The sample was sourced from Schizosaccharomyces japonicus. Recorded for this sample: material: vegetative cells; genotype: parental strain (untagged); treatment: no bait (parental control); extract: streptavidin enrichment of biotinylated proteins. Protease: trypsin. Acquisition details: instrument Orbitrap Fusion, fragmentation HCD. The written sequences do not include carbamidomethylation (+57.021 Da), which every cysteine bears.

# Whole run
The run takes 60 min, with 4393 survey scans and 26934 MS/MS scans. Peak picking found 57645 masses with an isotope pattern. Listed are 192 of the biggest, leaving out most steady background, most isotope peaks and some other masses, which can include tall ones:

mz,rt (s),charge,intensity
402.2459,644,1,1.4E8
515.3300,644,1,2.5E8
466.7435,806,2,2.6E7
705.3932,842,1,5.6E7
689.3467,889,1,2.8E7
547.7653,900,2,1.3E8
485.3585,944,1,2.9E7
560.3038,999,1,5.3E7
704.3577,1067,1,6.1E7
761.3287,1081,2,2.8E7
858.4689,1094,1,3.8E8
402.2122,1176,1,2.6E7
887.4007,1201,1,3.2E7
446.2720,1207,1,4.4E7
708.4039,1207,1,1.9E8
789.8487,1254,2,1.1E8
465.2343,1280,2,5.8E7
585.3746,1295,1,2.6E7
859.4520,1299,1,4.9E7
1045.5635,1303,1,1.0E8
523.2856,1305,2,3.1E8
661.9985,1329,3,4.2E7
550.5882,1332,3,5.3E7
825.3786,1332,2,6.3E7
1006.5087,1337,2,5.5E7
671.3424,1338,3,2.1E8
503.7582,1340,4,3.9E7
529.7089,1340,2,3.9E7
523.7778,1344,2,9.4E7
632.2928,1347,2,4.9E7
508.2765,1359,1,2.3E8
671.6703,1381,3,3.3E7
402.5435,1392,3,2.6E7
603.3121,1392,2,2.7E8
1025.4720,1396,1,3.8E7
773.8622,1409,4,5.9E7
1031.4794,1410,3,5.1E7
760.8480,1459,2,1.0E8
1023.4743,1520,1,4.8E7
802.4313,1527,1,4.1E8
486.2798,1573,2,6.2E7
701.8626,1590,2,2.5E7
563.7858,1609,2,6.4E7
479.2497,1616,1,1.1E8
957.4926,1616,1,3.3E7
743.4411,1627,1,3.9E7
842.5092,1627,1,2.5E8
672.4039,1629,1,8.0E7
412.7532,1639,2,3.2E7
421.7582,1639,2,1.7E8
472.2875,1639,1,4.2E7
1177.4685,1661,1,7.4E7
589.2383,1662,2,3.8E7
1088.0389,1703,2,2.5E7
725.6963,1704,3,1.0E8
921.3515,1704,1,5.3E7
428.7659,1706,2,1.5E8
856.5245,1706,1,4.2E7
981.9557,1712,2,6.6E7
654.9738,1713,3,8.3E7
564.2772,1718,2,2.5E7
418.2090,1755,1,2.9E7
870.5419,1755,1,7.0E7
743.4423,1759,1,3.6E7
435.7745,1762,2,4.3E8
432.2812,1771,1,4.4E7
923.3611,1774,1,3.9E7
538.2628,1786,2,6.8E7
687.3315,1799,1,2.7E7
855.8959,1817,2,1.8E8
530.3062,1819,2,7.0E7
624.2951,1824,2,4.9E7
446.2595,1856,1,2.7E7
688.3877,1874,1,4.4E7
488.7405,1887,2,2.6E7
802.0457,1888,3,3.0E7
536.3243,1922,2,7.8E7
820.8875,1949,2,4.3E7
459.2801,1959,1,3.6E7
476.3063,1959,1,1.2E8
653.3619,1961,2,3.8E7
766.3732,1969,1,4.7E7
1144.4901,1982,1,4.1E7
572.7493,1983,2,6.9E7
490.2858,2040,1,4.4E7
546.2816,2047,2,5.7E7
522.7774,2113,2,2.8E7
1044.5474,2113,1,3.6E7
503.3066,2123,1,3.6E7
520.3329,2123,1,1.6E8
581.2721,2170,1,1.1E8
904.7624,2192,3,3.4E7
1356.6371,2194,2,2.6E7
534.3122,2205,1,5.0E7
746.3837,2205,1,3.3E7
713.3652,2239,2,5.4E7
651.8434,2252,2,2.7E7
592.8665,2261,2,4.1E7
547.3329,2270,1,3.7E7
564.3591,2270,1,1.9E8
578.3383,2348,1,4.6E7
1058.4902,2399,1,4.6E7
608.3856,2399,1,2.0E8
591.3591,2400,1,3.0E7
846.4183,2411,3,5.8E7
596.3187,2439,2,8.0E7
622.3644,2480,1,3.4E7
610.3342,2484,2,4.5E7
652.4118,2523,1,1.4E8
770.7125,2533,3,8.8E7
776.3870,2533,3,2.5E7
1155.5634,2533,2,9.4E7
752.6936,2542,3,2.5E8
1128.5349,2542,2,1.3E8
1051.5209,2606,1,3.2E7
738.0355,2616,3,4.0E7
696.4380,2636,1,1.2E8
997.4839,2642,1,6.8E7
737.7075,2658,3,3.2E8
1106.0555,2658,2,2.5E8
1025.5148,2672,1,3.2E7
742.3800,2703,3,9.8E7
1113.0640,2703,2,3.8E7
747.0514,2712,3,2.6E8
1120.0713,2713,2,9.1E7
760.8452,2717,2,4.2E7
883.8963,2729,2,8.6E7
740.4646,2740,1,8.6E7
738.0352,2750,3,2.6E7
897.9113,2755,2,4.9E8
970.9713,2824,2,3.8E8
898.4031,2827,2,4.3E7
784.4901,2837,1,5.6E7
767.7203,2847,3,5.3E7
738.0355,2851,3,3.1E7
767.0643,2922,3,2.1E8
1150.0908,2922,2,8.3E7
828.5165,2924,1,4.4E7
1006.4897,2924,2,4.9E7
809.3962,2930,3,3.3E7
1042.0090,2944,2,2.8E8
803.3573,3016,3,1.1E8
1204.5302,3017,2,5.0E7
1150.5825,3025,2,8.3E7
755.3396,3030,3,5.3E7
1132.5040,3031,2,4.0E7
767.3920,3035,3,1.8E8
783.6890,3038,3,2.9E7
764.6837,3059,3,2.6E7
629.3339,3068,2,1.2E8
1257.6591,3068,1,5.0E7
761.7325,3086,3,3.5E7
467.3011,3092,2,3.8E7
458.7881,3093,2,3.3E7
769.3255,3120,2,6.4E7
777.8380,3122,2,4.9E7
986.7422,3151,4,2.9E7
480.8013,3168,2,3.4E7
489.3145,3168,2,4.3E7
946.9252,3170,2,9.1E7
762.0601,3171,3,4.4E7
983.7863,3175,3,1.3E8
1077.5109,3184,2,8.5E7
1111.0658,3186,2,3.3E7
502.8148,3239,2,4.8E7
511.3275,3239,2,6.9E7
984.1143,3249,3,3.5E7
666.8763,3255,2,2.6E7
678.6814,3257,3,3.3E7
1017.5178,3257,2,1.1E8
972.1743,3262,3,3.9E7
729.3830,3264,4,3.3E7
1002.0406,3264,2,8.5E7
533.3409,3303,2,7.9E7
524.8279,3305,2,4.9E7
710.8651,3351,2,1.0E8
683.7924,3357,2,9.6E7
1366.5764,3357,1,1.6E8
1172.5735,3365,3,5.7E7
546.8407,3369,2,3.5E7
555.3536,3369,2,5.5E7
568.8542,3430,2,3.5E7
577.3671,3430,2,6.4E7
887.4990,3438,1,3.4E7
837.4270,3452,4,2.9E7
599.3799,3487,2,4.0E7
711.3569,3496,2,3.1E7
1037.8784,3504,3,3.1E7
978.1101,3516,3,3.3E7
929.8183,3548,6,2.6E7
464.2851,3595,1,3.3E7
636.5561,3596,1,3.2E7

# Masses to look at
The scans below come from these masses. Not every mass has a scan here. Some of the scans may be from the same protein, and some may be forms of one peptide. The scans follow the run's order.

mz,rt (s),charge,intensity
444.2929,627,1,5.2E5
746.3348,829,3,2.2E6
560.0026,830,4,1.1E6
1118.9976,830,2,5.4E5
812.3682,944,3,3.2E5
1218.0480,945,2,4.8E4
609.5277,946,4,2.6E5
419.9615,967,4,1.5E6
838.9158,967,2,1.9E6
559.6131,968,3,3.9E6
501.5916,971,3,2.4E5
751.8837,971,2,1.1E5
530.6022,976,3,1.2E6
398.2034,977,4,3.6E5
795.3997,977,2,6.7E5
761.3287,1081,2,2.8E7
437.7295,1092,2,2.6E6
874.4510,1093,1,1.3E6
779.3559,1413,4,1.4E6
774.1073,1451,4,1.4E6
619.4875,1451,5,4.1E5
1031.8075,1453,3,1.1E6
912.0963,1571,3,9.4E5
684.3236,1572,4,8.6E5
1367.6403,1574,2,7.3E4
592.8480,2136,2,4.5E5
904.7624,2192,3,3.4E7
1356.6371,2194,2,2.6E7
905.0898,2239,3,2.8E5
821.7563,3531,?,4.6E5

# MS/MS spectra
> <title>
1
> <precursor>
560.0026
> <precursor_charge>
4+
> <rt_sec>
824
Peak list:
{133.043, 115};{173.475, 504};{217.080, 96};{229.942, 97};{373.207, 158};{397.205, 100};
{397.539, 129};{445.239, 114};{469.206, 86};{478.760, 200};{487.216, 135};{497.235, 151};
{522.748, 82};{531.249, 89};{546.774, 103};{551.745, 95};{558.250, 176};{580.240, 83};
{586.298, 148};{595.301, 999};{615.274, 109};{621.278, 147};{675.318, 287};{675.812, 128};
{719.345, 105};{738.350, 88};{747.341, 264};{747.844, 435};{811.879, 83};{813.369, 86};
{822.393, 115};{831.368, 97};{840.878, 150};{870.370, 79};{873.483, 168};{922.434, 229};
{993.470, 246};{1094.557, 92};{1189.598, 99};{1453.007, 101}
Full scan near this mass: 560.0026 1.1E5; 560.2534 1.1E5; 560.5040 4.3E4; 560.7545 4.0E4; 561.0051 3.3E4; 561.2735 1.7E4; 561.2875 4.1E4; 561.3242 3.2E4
Peak annotations: 373.207 = y3; 922.434 = y8; 993.470 = y9; 497.235 = y9++; 546.774 = y10++; 1189.598 = y11; 595.301 = y11++; 397.205 = y11+++; 675.318 = y12++; 747.341 = y14++; 811.879 = y15++; 487.216 = b5; 558.250 = b6; 615.274 = b7; 586.298 = y11-H2O++; 738.350 = y14-H2O++; 831.368 = y16-H2O++; 469.206 = b5-H2O; 870.370 = b10-H2O; 217.080 = internal SE; 133.043 = immonium C(cam); 397.539 = y11+++ M+1; 747.844 = y14++ M+1
Candidates: {"AASEQAGEGSCPVATSSHHPEK": "fairly high"}

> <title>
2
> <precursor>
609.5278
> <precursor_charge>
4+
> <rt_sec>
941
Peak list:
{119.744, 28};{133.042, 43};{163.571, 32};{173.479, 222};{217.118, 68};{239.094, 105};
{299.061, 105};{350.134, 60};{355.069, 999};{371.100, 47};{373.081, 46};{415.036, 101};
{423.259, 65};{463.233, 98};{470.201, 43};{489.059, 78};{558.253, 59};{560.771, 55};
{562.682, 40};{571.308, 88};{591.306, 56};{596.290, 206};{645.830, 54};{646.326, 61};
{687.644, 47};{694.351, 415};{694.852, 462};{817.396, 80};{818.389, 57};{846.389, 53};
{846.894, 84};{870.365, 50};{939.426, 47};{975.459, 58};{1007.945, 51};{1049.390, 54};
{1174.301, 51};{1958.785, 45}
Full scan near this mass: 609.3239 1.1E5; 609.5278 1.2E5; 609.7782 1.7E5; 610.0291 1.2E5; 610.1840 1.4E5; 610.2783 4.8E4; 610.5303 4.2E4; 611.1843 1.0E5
Relative to scan 1, this peptide measures about 198.10 Da heavier. The peaks in common include that scan's b6. Moved by the same mass, divided by the ion's charge: that scan's y3 to 571.308 (y5 here), y9++ to 596.290 (y11++ here), y10++ to 645.830 (y12++ here), y11++ to 694.351 (y13++ here), y11+++ to 463.233 (y13+++ here).
Peak annotations: 217.118 = y2; 571.308 = y5; 560.771 = y10++; 596.290 = y11++; 645.830 = y12++; 694.351 = y13++; 463.233 = y13+++; 846.389 = y16++; 939.426 = y18++; 558.253 = b6; 870.365 = b10-H2O; 133.042 = immonium C(cam); 646.326 = y12++ M+1; 694.852 = y13++ M+1; 846.894 = y16++ M+1
Candidates: {"AASEQAGEGSCPVATSSHHPEKPT": "fairly high"}

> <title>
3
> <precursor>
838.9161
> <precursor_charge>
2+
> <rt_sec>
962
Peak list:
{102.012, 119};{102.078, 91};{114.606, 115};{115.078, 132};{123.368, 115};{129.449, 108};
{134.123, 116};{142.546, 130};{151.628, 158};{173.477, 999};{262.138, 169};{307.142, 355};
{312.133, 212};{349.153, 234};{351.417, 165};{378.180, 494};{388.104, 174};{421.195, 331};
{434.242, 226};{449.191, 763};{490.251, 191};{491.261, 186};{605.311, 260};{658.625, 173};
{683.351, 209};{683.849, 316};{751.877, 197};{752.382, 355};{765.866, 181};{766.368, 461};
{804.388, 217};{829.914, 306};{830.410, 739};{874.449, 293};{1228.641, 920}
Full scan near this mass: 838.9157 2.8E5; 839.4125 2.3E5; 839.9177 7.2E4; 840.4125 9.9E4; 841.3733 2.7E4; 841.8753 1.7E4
Peak annotations: 262.138 = y2; 490.251 = y4; 874.449 = y8; 1228.641 = y11; 683.351 = y12++; 751.877 = y13++; 312.133 = b3; 449.191 = b4; 765.866 = b14++; 421.195 = a4; 829.914 = parent-H2O++; 830.410 = parent-NH3++; 683.849 = y12++ M+1; 752.382 = y13++ M+1
Candidates: {"SSHHPEKPTSVLDDK": "high"}

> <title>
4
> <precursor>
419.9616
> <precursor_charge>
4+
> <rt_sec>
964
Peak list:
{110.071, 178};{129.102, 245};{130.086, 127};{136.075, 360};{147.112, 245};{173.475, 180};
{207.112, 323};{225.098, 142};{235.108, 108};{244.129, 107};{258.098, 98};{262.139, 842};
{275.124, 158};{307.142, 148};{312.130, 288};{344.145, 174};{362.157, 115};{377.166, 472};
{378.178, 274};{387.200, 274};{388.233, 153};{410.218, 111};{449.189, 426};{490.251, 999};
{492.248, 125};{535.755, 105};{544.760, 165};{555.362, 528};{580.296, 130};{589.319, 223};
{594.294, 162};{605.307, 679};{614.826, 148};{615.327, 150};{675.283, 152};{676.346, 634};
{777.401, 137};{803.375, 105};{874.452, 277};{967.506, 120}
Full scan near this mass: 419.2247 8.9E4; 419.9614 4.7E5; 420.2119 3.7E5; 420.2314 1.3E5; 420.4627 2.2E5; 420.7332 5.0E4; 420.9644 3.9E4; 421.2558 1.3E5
Same neutral mass as scan 3, in a different charge state and at about the same time. Shared peaks include scan 3's b3, b4, y2, y4 and y8.
Peak annotations: 147.112 = y1; 262.139 = y2; 377.166 = y3; 490.251 = y4; 589.319 = y5; 676.346 = y6; 777.401 = y7; 874.452 = y8; 614.826 = y11++; 410.218 = y11+++; 312.130 = b3; 449.189 = b4; 225.098 = b4++; 675.283 = b6; 803.375 = b7; 544.760 = b10++; 594.294 = b11++; 129.102 = y1-H2O; 130.086 = y1-NH3; 244.129 = y2-H2O; 535.755 = b10-H2O++; 275.124 = internal HH; 344.145 = internal LDD; 362.157 = internal SHH; 110.071 = immonium H; 615.327 = y11++ M+1
Candidates: {"SSHHPEKPTSVLDDK": "high"}

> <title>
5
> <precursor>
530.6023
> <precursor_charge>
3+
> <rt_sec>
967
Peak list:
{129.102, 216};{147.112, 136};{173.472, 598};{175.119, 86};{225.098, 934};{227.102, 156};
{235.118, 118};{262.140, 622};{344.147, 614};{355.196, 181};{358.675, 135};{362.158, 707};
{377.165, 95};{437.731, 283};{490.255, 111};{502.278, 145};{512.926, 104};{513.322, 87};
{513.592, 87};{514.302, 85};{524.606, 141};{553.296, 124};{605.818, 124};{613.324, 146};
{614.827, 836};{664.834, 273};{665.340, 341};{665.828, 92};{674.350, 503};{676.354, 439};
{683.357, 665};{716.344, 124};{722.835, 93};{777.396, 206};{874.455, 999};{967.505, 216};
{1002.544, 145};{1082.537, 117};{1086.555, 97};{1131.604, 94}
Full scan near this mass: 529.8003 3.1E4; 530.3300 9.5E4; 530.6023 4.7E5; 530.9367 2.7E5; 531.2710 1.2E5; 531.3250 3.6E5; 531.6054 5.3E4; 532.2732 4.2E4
Against scan 4, this peptide measures about 87.03 Da lighter. The peaks in common include that scan's y1, y2, y3, y4, y6, y7, y8 and y11++. Moved by the same mass: that scan's b3 to 225.098 (b2 here), b4 to 362.158 (b3 here), b7 to 716.344 (b6 here).
Peak annotations: 147.112 = y1; 262.140 = y2; 377.165 = y3; 490.255 = y4; 676.354 = y6; 777.396 = y7; 874.455 = y8; 437.731 = y8++; 1002.544 = y9; 1131.604 = y10; 614.827 = y11++; 683.357 = y12++; 225.098 = b2; 362.158 = b3; 716.344 = b6; 358.675 = b6++; 664.834 = b12++; 129.102 = y1-H2O; 605.818 = y11-H2O++; 674.350 = y12-H2O++; 344.147 = b3-H2O; 1082.537 = b10-H2O; 524.606 = parent-H2O+++; 227.102 = internal PE; 235.118 = internal HP; 355.196 = internal PEK; 553.296 = internal PEKPT; 613.324 = internal PTSVLD; 665.340 = b12++ M+1
Candidates: {"SHHPEKPTSVLDDK": "high"}

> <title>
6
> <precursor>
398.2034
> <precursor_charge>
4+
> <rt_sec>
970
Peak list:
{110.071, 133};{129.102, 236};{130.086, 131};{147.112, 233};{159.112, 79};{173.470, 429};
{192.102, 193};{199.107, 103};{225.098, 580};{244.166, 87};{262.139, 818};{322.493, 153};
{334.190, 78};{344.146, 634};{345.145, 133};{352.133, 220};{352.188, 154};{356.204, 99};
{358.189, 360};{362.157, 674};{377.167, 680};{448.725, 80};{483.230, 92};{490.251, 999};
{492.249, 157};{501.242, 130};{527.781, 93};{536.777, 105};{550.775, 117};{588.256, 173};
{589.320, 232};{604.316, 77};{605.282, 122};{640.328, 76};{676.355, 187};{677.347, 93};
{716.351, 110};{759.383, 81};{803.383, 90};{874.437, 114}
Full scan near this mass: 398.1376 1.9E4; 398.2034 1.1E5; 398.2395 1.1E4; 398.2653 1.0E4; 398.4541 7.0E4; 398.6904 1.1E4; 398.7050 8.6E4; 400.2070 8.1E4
Same neutral mass as scan 5, in a different charge state and at about the same time. Recurring here: that scan's b3, b6, y1, y2, y3, y4, y6 and y8.
Peak annotations: 147.112 = y1; 262.139 = y2; 377.167 = y3; 490.251 = y4; 589.320 = y5; 676.355 = y6; 874.437 = y8; 225.098 = b2; 362.157 = b3; 588.256 = b5; 716.351 = b6; 501.242 = b9++; 550.775 = b10++; 129.102 = y1-H2O; 130.086 = y1-NH3; 759.383 = y7-H2O; 344.146 = b3-H2O; 448.725 = b8-H2O++; 199.107 = internal PT; 640.328 = internal PEKPTS; 110.071 = immonium H
Candidates: {"SHHPEKPTSVLDDK": "high"}

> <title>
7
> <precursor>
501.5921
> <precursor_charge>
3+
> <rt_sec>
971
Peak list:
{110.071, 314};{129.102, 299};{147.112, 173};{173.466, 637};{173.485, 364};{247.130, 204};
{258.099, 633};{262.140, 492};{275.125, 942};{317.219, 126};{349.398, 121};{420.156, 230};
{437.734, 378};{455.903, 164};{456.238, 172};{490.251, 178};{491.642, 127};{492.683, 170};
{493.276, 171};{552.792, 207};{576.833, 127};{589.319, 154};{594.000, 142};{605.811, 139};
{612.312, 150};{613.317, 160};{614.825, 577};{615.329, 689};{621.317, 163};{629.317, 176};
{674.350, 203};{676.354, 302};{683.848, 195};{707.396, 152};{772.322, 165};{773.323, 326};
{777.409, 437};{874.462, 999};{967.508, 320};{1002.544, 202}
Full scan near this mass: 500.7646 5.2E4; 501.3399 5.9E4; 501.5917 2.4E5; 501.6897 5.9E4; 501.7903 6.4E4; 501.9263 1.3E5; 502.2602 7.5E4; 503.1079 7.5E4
Compared with scan 6, the neutral mass is about 87.03 Da lighter. Recurring here: scan 6's y1, y2, y4, y5 and y6. Shifted by that mass: that scan's b3 to 275.125 (b2 here), b6 to 629.317 (b5 here).
Peak annotations: 147.112 = y1; 262.140 = y2; 490.251 = y4; 589.319 = y5; 676.354 = y6; 777.409 = y7; 874.462 = y8; 437.734 = y8++; 1002.544 = y9; 614.825 = y11++; 455.903 = y12+++; 275.125 = b2; 629.317 = b5; 621.317 = b11++; 129.102 = y1-H2O; 674.350 = y12-H2O++; 612.312 = b11-H2O++; 247.130 = a2; 613.317 = internal PTSVLD; 110.071 = immonium H; 456.238 = y12+++ M+1; 615.329 = y11++ M+1
Candidates: {"HHPEKPTSVLDDK": "high"}

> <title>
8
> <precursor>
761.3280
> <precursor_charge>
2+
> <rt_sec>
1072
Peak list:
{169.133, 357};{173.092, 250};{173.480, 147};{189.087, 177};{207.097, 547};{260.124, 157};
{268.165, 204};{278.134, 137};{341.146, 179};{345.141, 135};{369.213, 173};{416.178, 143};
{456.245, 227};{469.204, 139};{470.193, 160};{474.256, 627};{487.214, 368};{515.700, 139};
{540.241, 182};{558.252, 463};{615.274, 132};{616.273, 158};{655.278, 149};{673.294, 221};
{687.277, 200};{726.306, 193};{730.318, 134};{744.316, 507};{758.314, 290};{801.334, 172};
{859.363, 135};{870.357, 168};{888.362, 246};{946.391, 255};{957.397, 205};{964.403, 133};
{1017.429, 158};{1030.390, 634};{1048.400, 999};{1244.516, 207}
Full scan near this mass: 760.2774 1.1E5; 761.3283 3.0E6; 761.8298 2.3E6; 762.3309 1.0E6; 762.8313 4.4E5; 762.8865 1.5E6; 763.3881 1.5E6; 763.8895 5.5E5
Against scan 1, this peptide measures about 715.34 Da lighter. Recurring here: that scan's b5, b6 and b7. Shifted by that mass: scan 1's y8 to 207.097 (y2 here), y9 to 278.134 (y3 here), y11 to 474.256 (y5 here).
Peak annotations: 207.097 = y2; 278.134 = y3; 474.256 = y5; 964.403 = y10; 487.214 = b5; 558.252 = b6; 615.274 = b7; 744.316 = b8; 801.334 = b9; 888.362 = b10; 1048.400 = b11; 1244.516 = b13; 189.087 = y2-H2O; 260.124 = y3-H2O; 456.245 = y5-H2O; 616.273 = y6-H2O; 946.391 = y10-H2O; 1017.429 = y11-H2O; 341.146 = b4-H2O; 469.204 = b5-H2O; 470.193 = b5-NH3; 540.241 = b6-H2O; 726.306 = b8-H2O; 870.357 = b10-H2O; 1030.390 = b11-H2O; 173.092 = internal AT; 268.165 = internal PVA; 345.141 = internal SEQ; 369.213 = internal PVAT; 416.178 = internal ASEQ
Candidates: {"AASEQAGEGSCPVATS": "high"}

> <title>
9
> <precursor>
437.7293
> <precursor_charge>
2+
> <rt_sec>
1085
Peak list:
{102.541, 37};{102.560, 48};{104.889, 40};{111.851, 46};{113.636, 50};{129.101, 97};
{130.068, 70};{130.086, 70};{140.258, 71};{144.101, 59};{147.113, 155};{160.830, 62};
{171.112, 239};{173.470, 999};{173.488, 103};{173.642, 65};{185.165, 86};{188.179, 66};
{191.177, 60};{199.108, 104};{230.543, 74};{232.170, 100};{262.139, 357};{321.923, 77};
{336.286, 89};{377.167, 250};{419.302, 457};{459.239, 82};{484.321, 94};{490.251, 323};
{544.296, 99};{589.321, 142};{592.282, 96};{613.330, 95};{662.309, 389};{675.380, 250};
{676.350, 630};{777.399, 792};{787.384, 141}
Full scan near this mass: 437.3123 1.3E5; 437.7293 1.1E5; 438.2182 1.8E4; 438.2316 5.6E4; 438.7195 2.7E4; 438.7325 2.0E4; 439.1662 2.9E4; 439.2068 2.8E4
Relative to scan 7, this peptide measures about 628.31 Da lighter. The peaks in common include scan 7's y1, y2, y4, y5, y6 and y7.
Peak annotations: 147.113 = y1; 262.139 = y2; 377.167 = y3; 490.251 = y4; 589.321 = y5; 676.350 = y6; 777.399 = y7; 199.108 = b2; 129.101 = y1-H2O; 130.086 = y1-NH3; 171.112 = a2
Candidates: {"PTSVLDDK": "high"}

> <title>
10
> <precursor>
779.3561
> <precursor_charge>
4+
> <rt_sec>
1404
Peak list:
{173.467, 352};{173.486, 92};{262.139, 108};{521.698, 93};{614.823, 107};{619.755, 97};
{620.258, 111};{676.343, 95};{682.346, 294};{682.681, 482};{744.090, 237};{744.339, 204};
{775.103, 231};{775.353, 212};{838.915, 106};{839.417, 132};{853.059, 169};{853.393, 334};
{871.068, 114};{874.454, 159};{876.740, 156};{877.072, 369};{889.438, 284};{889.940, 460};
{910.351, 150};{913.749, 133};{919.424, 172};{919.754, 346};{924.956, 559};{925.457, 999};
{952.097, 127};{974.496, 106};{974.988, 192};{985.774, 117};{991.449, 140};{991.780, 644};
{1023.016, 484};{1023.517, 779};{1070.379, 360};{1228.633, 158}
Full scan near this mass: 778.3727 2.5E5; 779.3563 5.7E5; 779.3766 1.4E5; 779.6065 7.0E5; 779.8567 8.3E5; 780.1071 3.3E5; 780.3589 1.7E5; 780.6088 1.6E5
Peak annotations: 262.139 = y2; 676.343 = y6; 874.454 = y8; 1228.633 = y11; 614.823 = y11++; 838.915 = y15++; 889.438 = y16++; 924.956 = y17++; 974.496 = y18++; 1023.016 = y19++; 682.346 = y19+++; 853.059 = y24+++; 876.740 = y25+++; 919.424 = y26+++; 991.449 = y28+++; 910.351 = b10; 1070.379 = b11; 775.103 = parent-NH3++++; 682.681 = y19+++ M+1; 775.353 = parent-NH3++++ M+1; 839.417 = y15++ M+1; 853.393 = y24+++ M+1; 877.072 = y25+++ M+1; 889.940 = y16++ M+1; 919.754 = y26+++ M+1; 925.457 = y17++ M+1; 1023.517 = y19++ M+1
Candidates: {"AASEQAGEGSCPVATSSHHPEKPTSVLDDK plus a sodium ion in place of a proton (+21.982 Da), site not determined": "low"}

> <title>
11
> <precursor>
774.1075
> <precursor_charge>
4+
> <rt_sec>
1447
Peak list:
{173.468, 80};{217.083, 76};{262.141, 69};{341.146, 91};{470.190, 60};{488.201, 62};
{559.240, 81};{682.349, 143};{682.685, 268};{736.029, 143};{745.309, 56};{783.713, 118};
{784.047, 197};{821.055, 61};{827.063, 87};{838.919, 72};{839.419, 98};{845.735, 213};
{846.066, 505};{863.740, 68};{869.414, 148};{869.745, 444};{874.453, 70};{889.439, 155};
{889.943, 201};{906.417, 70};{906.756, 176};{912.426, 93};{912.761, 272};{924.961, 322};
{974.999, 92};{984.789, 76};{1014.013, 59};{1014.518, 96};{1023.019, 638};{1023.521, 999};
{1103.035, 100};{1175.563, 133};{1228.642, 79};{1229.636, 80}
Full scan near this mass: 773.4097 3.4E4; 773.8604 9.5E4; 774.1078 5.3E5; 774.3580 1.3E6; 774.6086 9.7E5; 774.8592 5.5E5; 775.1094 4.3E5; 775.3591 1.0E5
Against scan 3, the neutral mass is about 1416.58 Da heavier. Recurring here: that scan's y2, y8 and y11.
Peak annotations: 262.141 = y2; 874.453 = y8; 1228.642 = y11; 838.919 = y15++; 889.439 = y16++; 924.961 = y17++; 1023.019 = y19++; 682.349 = y19+++; 1103.035 = y20++; 783.713 = y22+++; 845.735 = y24+++; 869.414 = y25+++; 912.426 = y26+++; 488.201 = b5; 559.240 = b6; 745.309 = b8; 906.417 = b27+++; 1014.013 = y19-H2O++; 1014.518 = y19-NH3++; 341.146 = b4-H2O; 470.190 = b5-H2O; 217.083 = internal SE; 682.685 = y19+++ M+1; 784.047 = y22+++ M+1; 839.419 = y15++ M+1; 846.066 = y24+++ M+1; 869.745 = y25+++ M+1; 889.943 = y16++ M+1; 906.756 = b27+++ M+1; 912.761 = y26+++ M+1; 1023.521 = y19++ M+1; 1229.636 = y11 M+1
Candidates: {"AASEQ[+0.9840]AGEGSCPVATSSHHPEKPTSVLDDK": "fairly high"}

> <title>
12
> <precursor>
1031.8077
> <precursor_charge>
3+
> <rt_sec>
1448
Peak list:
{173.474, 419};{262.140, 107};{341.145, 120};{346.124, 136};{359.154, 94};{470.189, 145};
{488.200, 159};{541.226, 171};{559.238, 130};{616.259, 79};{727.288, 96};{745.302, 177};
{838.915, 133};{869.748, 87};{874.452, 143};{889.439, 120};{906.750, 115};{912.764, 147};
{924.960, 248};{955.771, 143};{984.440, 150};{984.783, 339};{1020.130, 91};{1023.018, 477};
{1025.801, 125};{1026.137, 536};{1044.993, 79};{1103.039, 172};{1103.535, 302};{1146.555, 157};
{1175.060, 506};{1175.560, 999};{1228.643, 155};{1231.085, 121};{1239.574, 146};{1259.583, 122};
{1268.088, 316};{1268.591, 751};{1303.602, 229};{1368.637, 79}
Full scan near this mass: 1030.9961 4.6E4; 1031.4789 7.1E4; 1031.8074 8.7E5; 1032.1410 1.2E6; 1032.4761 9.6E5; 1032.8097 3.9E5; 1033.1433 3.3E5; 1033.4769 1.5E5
The same neutral mass as scan 11, at another charge and at about the same time. Shared peaks include that scan's y2, y8, y11, y15++, y16++, y17++, y19++ and y20++.
Peak annotations: 262.140 = y2; 874.452 = y8; 1228.643 = y11; 838.915 = y15++; 889.439 = y16++; 924.960 = y17++; 1023.018 = y19++; 1103.039 = y20++; 1146.555 = y21++; 1175.060 = y22++; 1239.574 = y23++; 1268.088 = y24++; 1303.602 = y25++; 359.154 = b4; 488.200 = b5; 559.238 = b6; 616.259 = b7; 745.302 = b8; 1231.085 = y23-NH3++; 1259.583 = y24-NH3++; 341.145 = b4-H2O; 470.189 = b5-H2O; 541.226 = b6-H2O; 727.288 = b8-H2O; 1025.801 = parent-H2O+++; 1026.137 = parent-NH3+++; 346.124 = internal SEQ[+0.9840]; 1103.535 = y20++ M+1; 1175.560 = y22++ M+1; 1268.591 = y24++ M+1
Candidates: {"AASEQ[+0.9840]AGEGSCPVATSSHHPEKPTSVLDDK": "fairly high"}

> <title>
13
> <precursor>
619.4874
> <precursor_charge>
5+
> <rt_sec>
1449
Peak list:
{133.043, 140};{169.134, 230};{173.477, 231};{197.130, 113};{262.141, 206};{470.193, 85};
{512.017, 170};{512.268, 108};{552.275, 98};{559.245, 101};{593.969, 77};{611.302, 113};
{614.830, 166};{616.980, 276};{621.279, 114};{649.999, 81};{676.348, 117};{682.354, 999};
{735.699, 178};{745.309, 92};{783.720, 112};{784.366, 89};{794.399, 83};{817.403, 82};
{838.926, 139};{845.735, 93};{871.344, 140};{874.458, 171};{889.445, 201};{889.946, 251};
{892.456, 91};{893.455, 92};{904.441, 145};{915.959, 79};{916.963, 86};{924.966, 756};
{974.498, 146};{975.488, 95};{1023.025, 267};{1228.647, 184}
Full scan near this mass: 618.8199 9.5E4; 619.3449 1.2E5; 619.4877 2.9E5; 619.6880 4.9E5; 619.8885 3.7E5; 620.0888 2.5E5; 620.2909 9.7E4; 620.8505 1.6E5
The same neutral mass as scan 11, at another charge and at about the same time. Recurring here: that scan's y11, y15++, y16++, y17++, y19++, y19+++, y22+++ and y24+++.
Peak annotations: 262.141 = y2; 676.348 = y6; 874.458 = y8; 1228.647 = y11; 614.830 = y11++; 838.926 = y15++; 889.445 = y16++; 924.966 = y17++; 616.980 = y17+++; 974.498 = y18++; 649.999 = y18+++; 1023.025 = y19++; 682.354 = y19+++; 735.699 = y20+++; 783.720 = y22+++; 845.735 = y24+++; 559.245 = b6; 745.309 = b8; 915.959 = y17-H2O++; 470.193 = b5-H2O; 871.344 = b10-H2O; 169.134 = internal PV-CO; 197.130 = internal PV; 133.043 = immonium C(cam); 889.946 = y16++ M+1
Candidates: {"AASEQ[+0.9840]AGEGSCPVATSSHHPEKPTSVLDDK": "fairly high"}

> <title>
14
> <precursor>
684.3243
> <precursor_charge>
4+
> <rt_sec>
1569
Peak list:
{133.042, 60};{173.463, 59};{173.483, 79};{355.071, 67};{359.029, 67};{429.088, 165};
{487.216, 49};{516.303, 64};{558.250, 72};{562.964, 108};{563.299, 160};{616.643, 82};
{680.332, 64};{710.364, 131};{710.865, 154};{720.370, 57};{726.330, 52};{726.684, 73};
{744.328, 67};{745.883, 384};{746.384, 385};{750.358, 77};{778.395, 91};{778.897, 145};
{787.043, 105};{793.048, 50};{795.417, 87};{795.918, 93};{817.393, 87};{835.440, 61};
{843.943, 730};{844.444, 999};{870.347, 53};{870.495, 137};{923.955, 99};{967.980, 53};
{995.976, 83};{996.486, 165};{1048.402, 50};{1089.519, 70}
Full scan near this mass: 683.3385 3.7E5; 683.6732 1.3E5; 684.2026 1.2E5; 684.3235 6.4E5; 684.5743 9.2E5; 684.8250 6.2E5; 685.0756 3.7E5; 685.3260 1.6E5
Against scan 2, this peptide measures about 299.19 Da heavier. Recurring here: scan 2's b6. Moved by the same mass, divided by the ion's charge: scan 2's y2 to 516.303 (y5 here), y5 to 870.495 (y8 here), y10++ to 710.364 (y13++ here), y11++ to 745.883 (y14++ here), y12++ to 795.417 (y15++ here).
Peak annotations: 516.303 = y5; 870.495 = y8; 710.364 = y13++; 745.883 = y14++; 795.417 = y15++; 843.943 = y16++; 562.964 = y16+++; 923.955 = y17++; 995.976 = y19++; 487.216 = b5; 558.250 = b6; 1048.402 = b11; 835.440 = y16-NH3++; 870.347 = b10-H2O; 133.042 = immonium C(cam); 563.299 = y16+++ M+1; 710.865 = y13++ M+1; 746.384 = y14++ M+1; 795.918 = y15++ M+1; 844.444 = y16++ M+1; 996.486 = y19++ M+1
Candidates: {"AASEQAGEGSCPVATSSHHPEKPTSVL": "fairly high"}

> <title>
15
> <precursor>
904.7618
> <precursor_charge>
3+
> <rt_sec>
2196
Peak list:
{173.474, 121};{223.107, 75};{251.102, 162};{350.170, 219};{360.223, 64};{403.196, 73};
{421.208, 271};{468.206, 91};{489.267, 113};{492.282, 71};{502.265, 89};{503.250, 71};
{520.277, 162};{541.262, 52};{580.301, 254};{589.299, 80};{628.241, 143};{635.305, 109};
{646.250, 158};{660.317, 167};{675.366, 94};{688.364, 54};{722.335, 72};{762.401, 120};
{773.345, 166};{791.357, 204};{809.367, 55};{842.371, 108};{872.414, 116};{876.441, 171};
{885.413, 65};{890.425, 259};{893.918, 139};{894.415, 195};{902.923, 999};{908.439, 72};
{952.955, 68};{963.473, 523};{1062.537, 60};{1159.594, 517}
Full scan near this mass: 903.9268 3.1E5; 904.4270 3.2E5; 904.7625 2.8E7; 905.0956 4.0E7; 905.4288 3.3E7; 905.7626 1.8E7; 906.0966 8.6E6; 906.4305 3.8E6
Peak annotations: 360.223 = y3; 489.267 = y4; 675.366 = y6; 762.401 = y7; 876.441 = y8; 963.473 = y9; 1062.537 = y10; 1159.594 = y11; 580.301 = y11++; 660.317 = y12++; 902.923 = y17++; 251.102 = b2; 350.170 = b3; 421.208 = b4; 520.277 = b5; 635.305 = b6; 722.335 = b7; 809.367 = b8; 908.439 = b9; 893.918 = y17-H2O++; 894.415 = y17-NH3++; 403.196 = b4-H2O; 502.265 = b5-H2O; 791.357 = b8-H2O; 890.425 = b9-H2O; 223.107 = a2; 492.282 = a5; 646.250 = internal PEGTTC
Candidates: {"SYVAVDSSVPEGTTCPVSNSSVENVK": "high"}

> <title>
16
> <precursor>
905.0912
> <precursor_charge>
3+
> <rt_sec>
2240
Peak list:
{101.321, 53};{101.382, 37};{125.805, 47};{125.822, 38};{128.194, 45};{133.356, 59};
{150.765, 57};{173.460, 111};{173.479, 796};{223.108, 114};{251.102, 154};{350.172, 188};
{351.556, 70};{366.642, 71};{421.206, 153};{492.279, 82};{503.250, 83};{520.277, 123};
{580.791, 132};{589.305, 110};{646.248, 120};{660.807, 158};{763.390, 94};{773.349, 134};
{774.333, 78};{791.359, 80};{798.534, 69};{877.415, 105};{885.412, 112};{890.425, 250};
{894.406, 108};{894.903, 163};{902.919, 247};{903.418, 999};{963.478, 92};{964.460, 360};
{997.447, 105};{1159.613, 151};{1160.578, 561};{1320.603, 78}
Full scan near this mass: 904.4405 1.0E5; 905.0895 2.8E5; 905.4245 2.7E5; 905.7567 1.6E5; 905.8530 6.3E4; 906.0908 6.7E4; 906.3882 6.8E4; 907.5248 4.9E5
Against scan 15, this peptide measures about 0.99 Da heavier. The peaks in common include that scan's b2, b3, b4 and b5. Shifted by that mass, divided by the ion's charge: that scan's y7 to 763.390, y8 to 877.415, y9 to 964.460, y11 to 1160.578, y11++ to 580.791.
Peak annotations: 763.390 = y7; 877.415 = y8; 964.460 = y9; 1160.578 = y11; 580.791 = y11++; 1320.603 = y12; 660.807 = y12++; 903.418 = y17++; 251.102 = b2; 350.172 = b3; 421.206 = b4; 520.277 = b5; 894.406 = y17-H2O++; 894.903 = y17-NH3++; 791.359 = b8-H2O; 890.425 = b9-H2O; 223.108 = a2; 492.279 = a5; 646.248 = internal PEGTTC
Candidates: {"SYVAVDSSVPEGTTCPVSNSSVEN[+0.9840]VK": "medium", "SYVAVDSSVPEGTTCPVSN[+0.9840]SSVENVK": "very low"}
Too few site-determining ions to place the modification firmly.

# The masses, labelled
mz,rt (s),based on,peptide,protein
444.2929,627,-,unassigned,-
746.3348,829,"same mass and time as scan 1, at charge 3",AASEQAGEGSCPVATSSHHPEK,rtn1
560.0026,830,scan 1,AASEQAGEGSCPVATSSHHPEK,rtn1
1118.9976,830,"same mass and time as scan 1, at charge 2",AASEQAGEGSCPVATSSHHPEK,rtn1
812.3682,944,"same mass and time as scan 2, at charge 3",AASEQAGEGSCPVATSSHHPEKPT,rtn1
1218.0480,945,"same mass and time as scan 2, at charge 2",AASEQAGEGSCPVATSSHHPEKPT,rtn1
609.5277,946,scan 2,AASEQAGEGSCPVATSSHHPEKPT,rtn1
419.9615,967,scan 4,SSHHPEKPTSVLDDK,rtn1
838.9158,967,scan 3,SSHHPEKPTSVLDDK,rtn1
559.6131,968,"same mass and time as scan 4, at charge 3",SSHHPEKPTSVLDDK,rtn1
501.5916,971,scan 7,HHPEKPTSVLDDK,rtn1
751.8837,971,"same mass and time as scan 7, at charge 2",HHPEKPTSVLDDK,rtn1
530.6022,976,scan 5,SHHPEKPTSVLDDK,rtn1
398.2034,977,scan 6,SHHPEKPTSVLDDK,rtn1
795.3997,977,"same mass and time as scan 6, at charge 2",SHHPEKPTSVLDDK,rtn1
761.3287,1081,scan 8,AASEQAGEGSCPVATS,rtn1
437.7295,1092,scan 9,PTSVLDDK,rtn1
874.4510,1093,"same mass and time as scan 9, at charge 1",PTSVLDDK,rtn1
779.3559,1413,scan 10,AASEQAGEGSCPVATSSHHPEKPTSVLDDK + a sodium ion in place of a proton (+21.982 Da) (site open) (only a guess),"rtn1, if the peptide is right"
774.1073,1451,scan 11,AASEQ[+0.9840]AGEGSCPVATSSHHPEKPTSVLDDK,rtn1
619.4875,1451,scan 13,AASEQ[+0.9840]AGEGSCPVATSSHHPEKPTSVLDDK,rtn1
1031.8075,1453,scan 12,AASEQ[+0.9840]AGEGSCPVATSSHHPEKPTSVLDDK,rtn1
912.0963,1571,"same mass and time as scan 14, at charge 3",AASEQAGEGSCPVATSSHHPEKPTSVL,rtn1
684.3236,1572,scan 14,AASEQAGEGSCPVATSSHHPEKPTSVL,rtn1
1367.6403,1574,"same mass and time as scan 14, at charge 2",AASEQAGEGSCPVATSSHHPEKPTSVL,rtn1
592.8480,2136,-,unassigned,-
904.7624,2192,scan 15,SYVAVDSSVPEGTTCPVSNSSVENVK,rtn1
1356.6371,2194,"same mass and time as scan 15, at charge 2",SYVAVDSSVPEGTTCPVSNSSVENVK,rtn1
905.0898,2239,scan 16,SYVAVDSSVPEGTTCPVSNSSVEN[+0.9840]VK (uncertain),"rtn1, if the peptide is right"
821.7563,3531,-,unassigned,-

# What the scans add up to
- Scans 1, 2, 3, 4, 5, 6, 7, 8, 9, 11, 12, 13, 14 and 15: 10 peptides of Reticulon-like protein (rtn1, B6JZ25). These scans cover residues 79-134 of its 425 residues. Scans 10 and 16 may belong here too.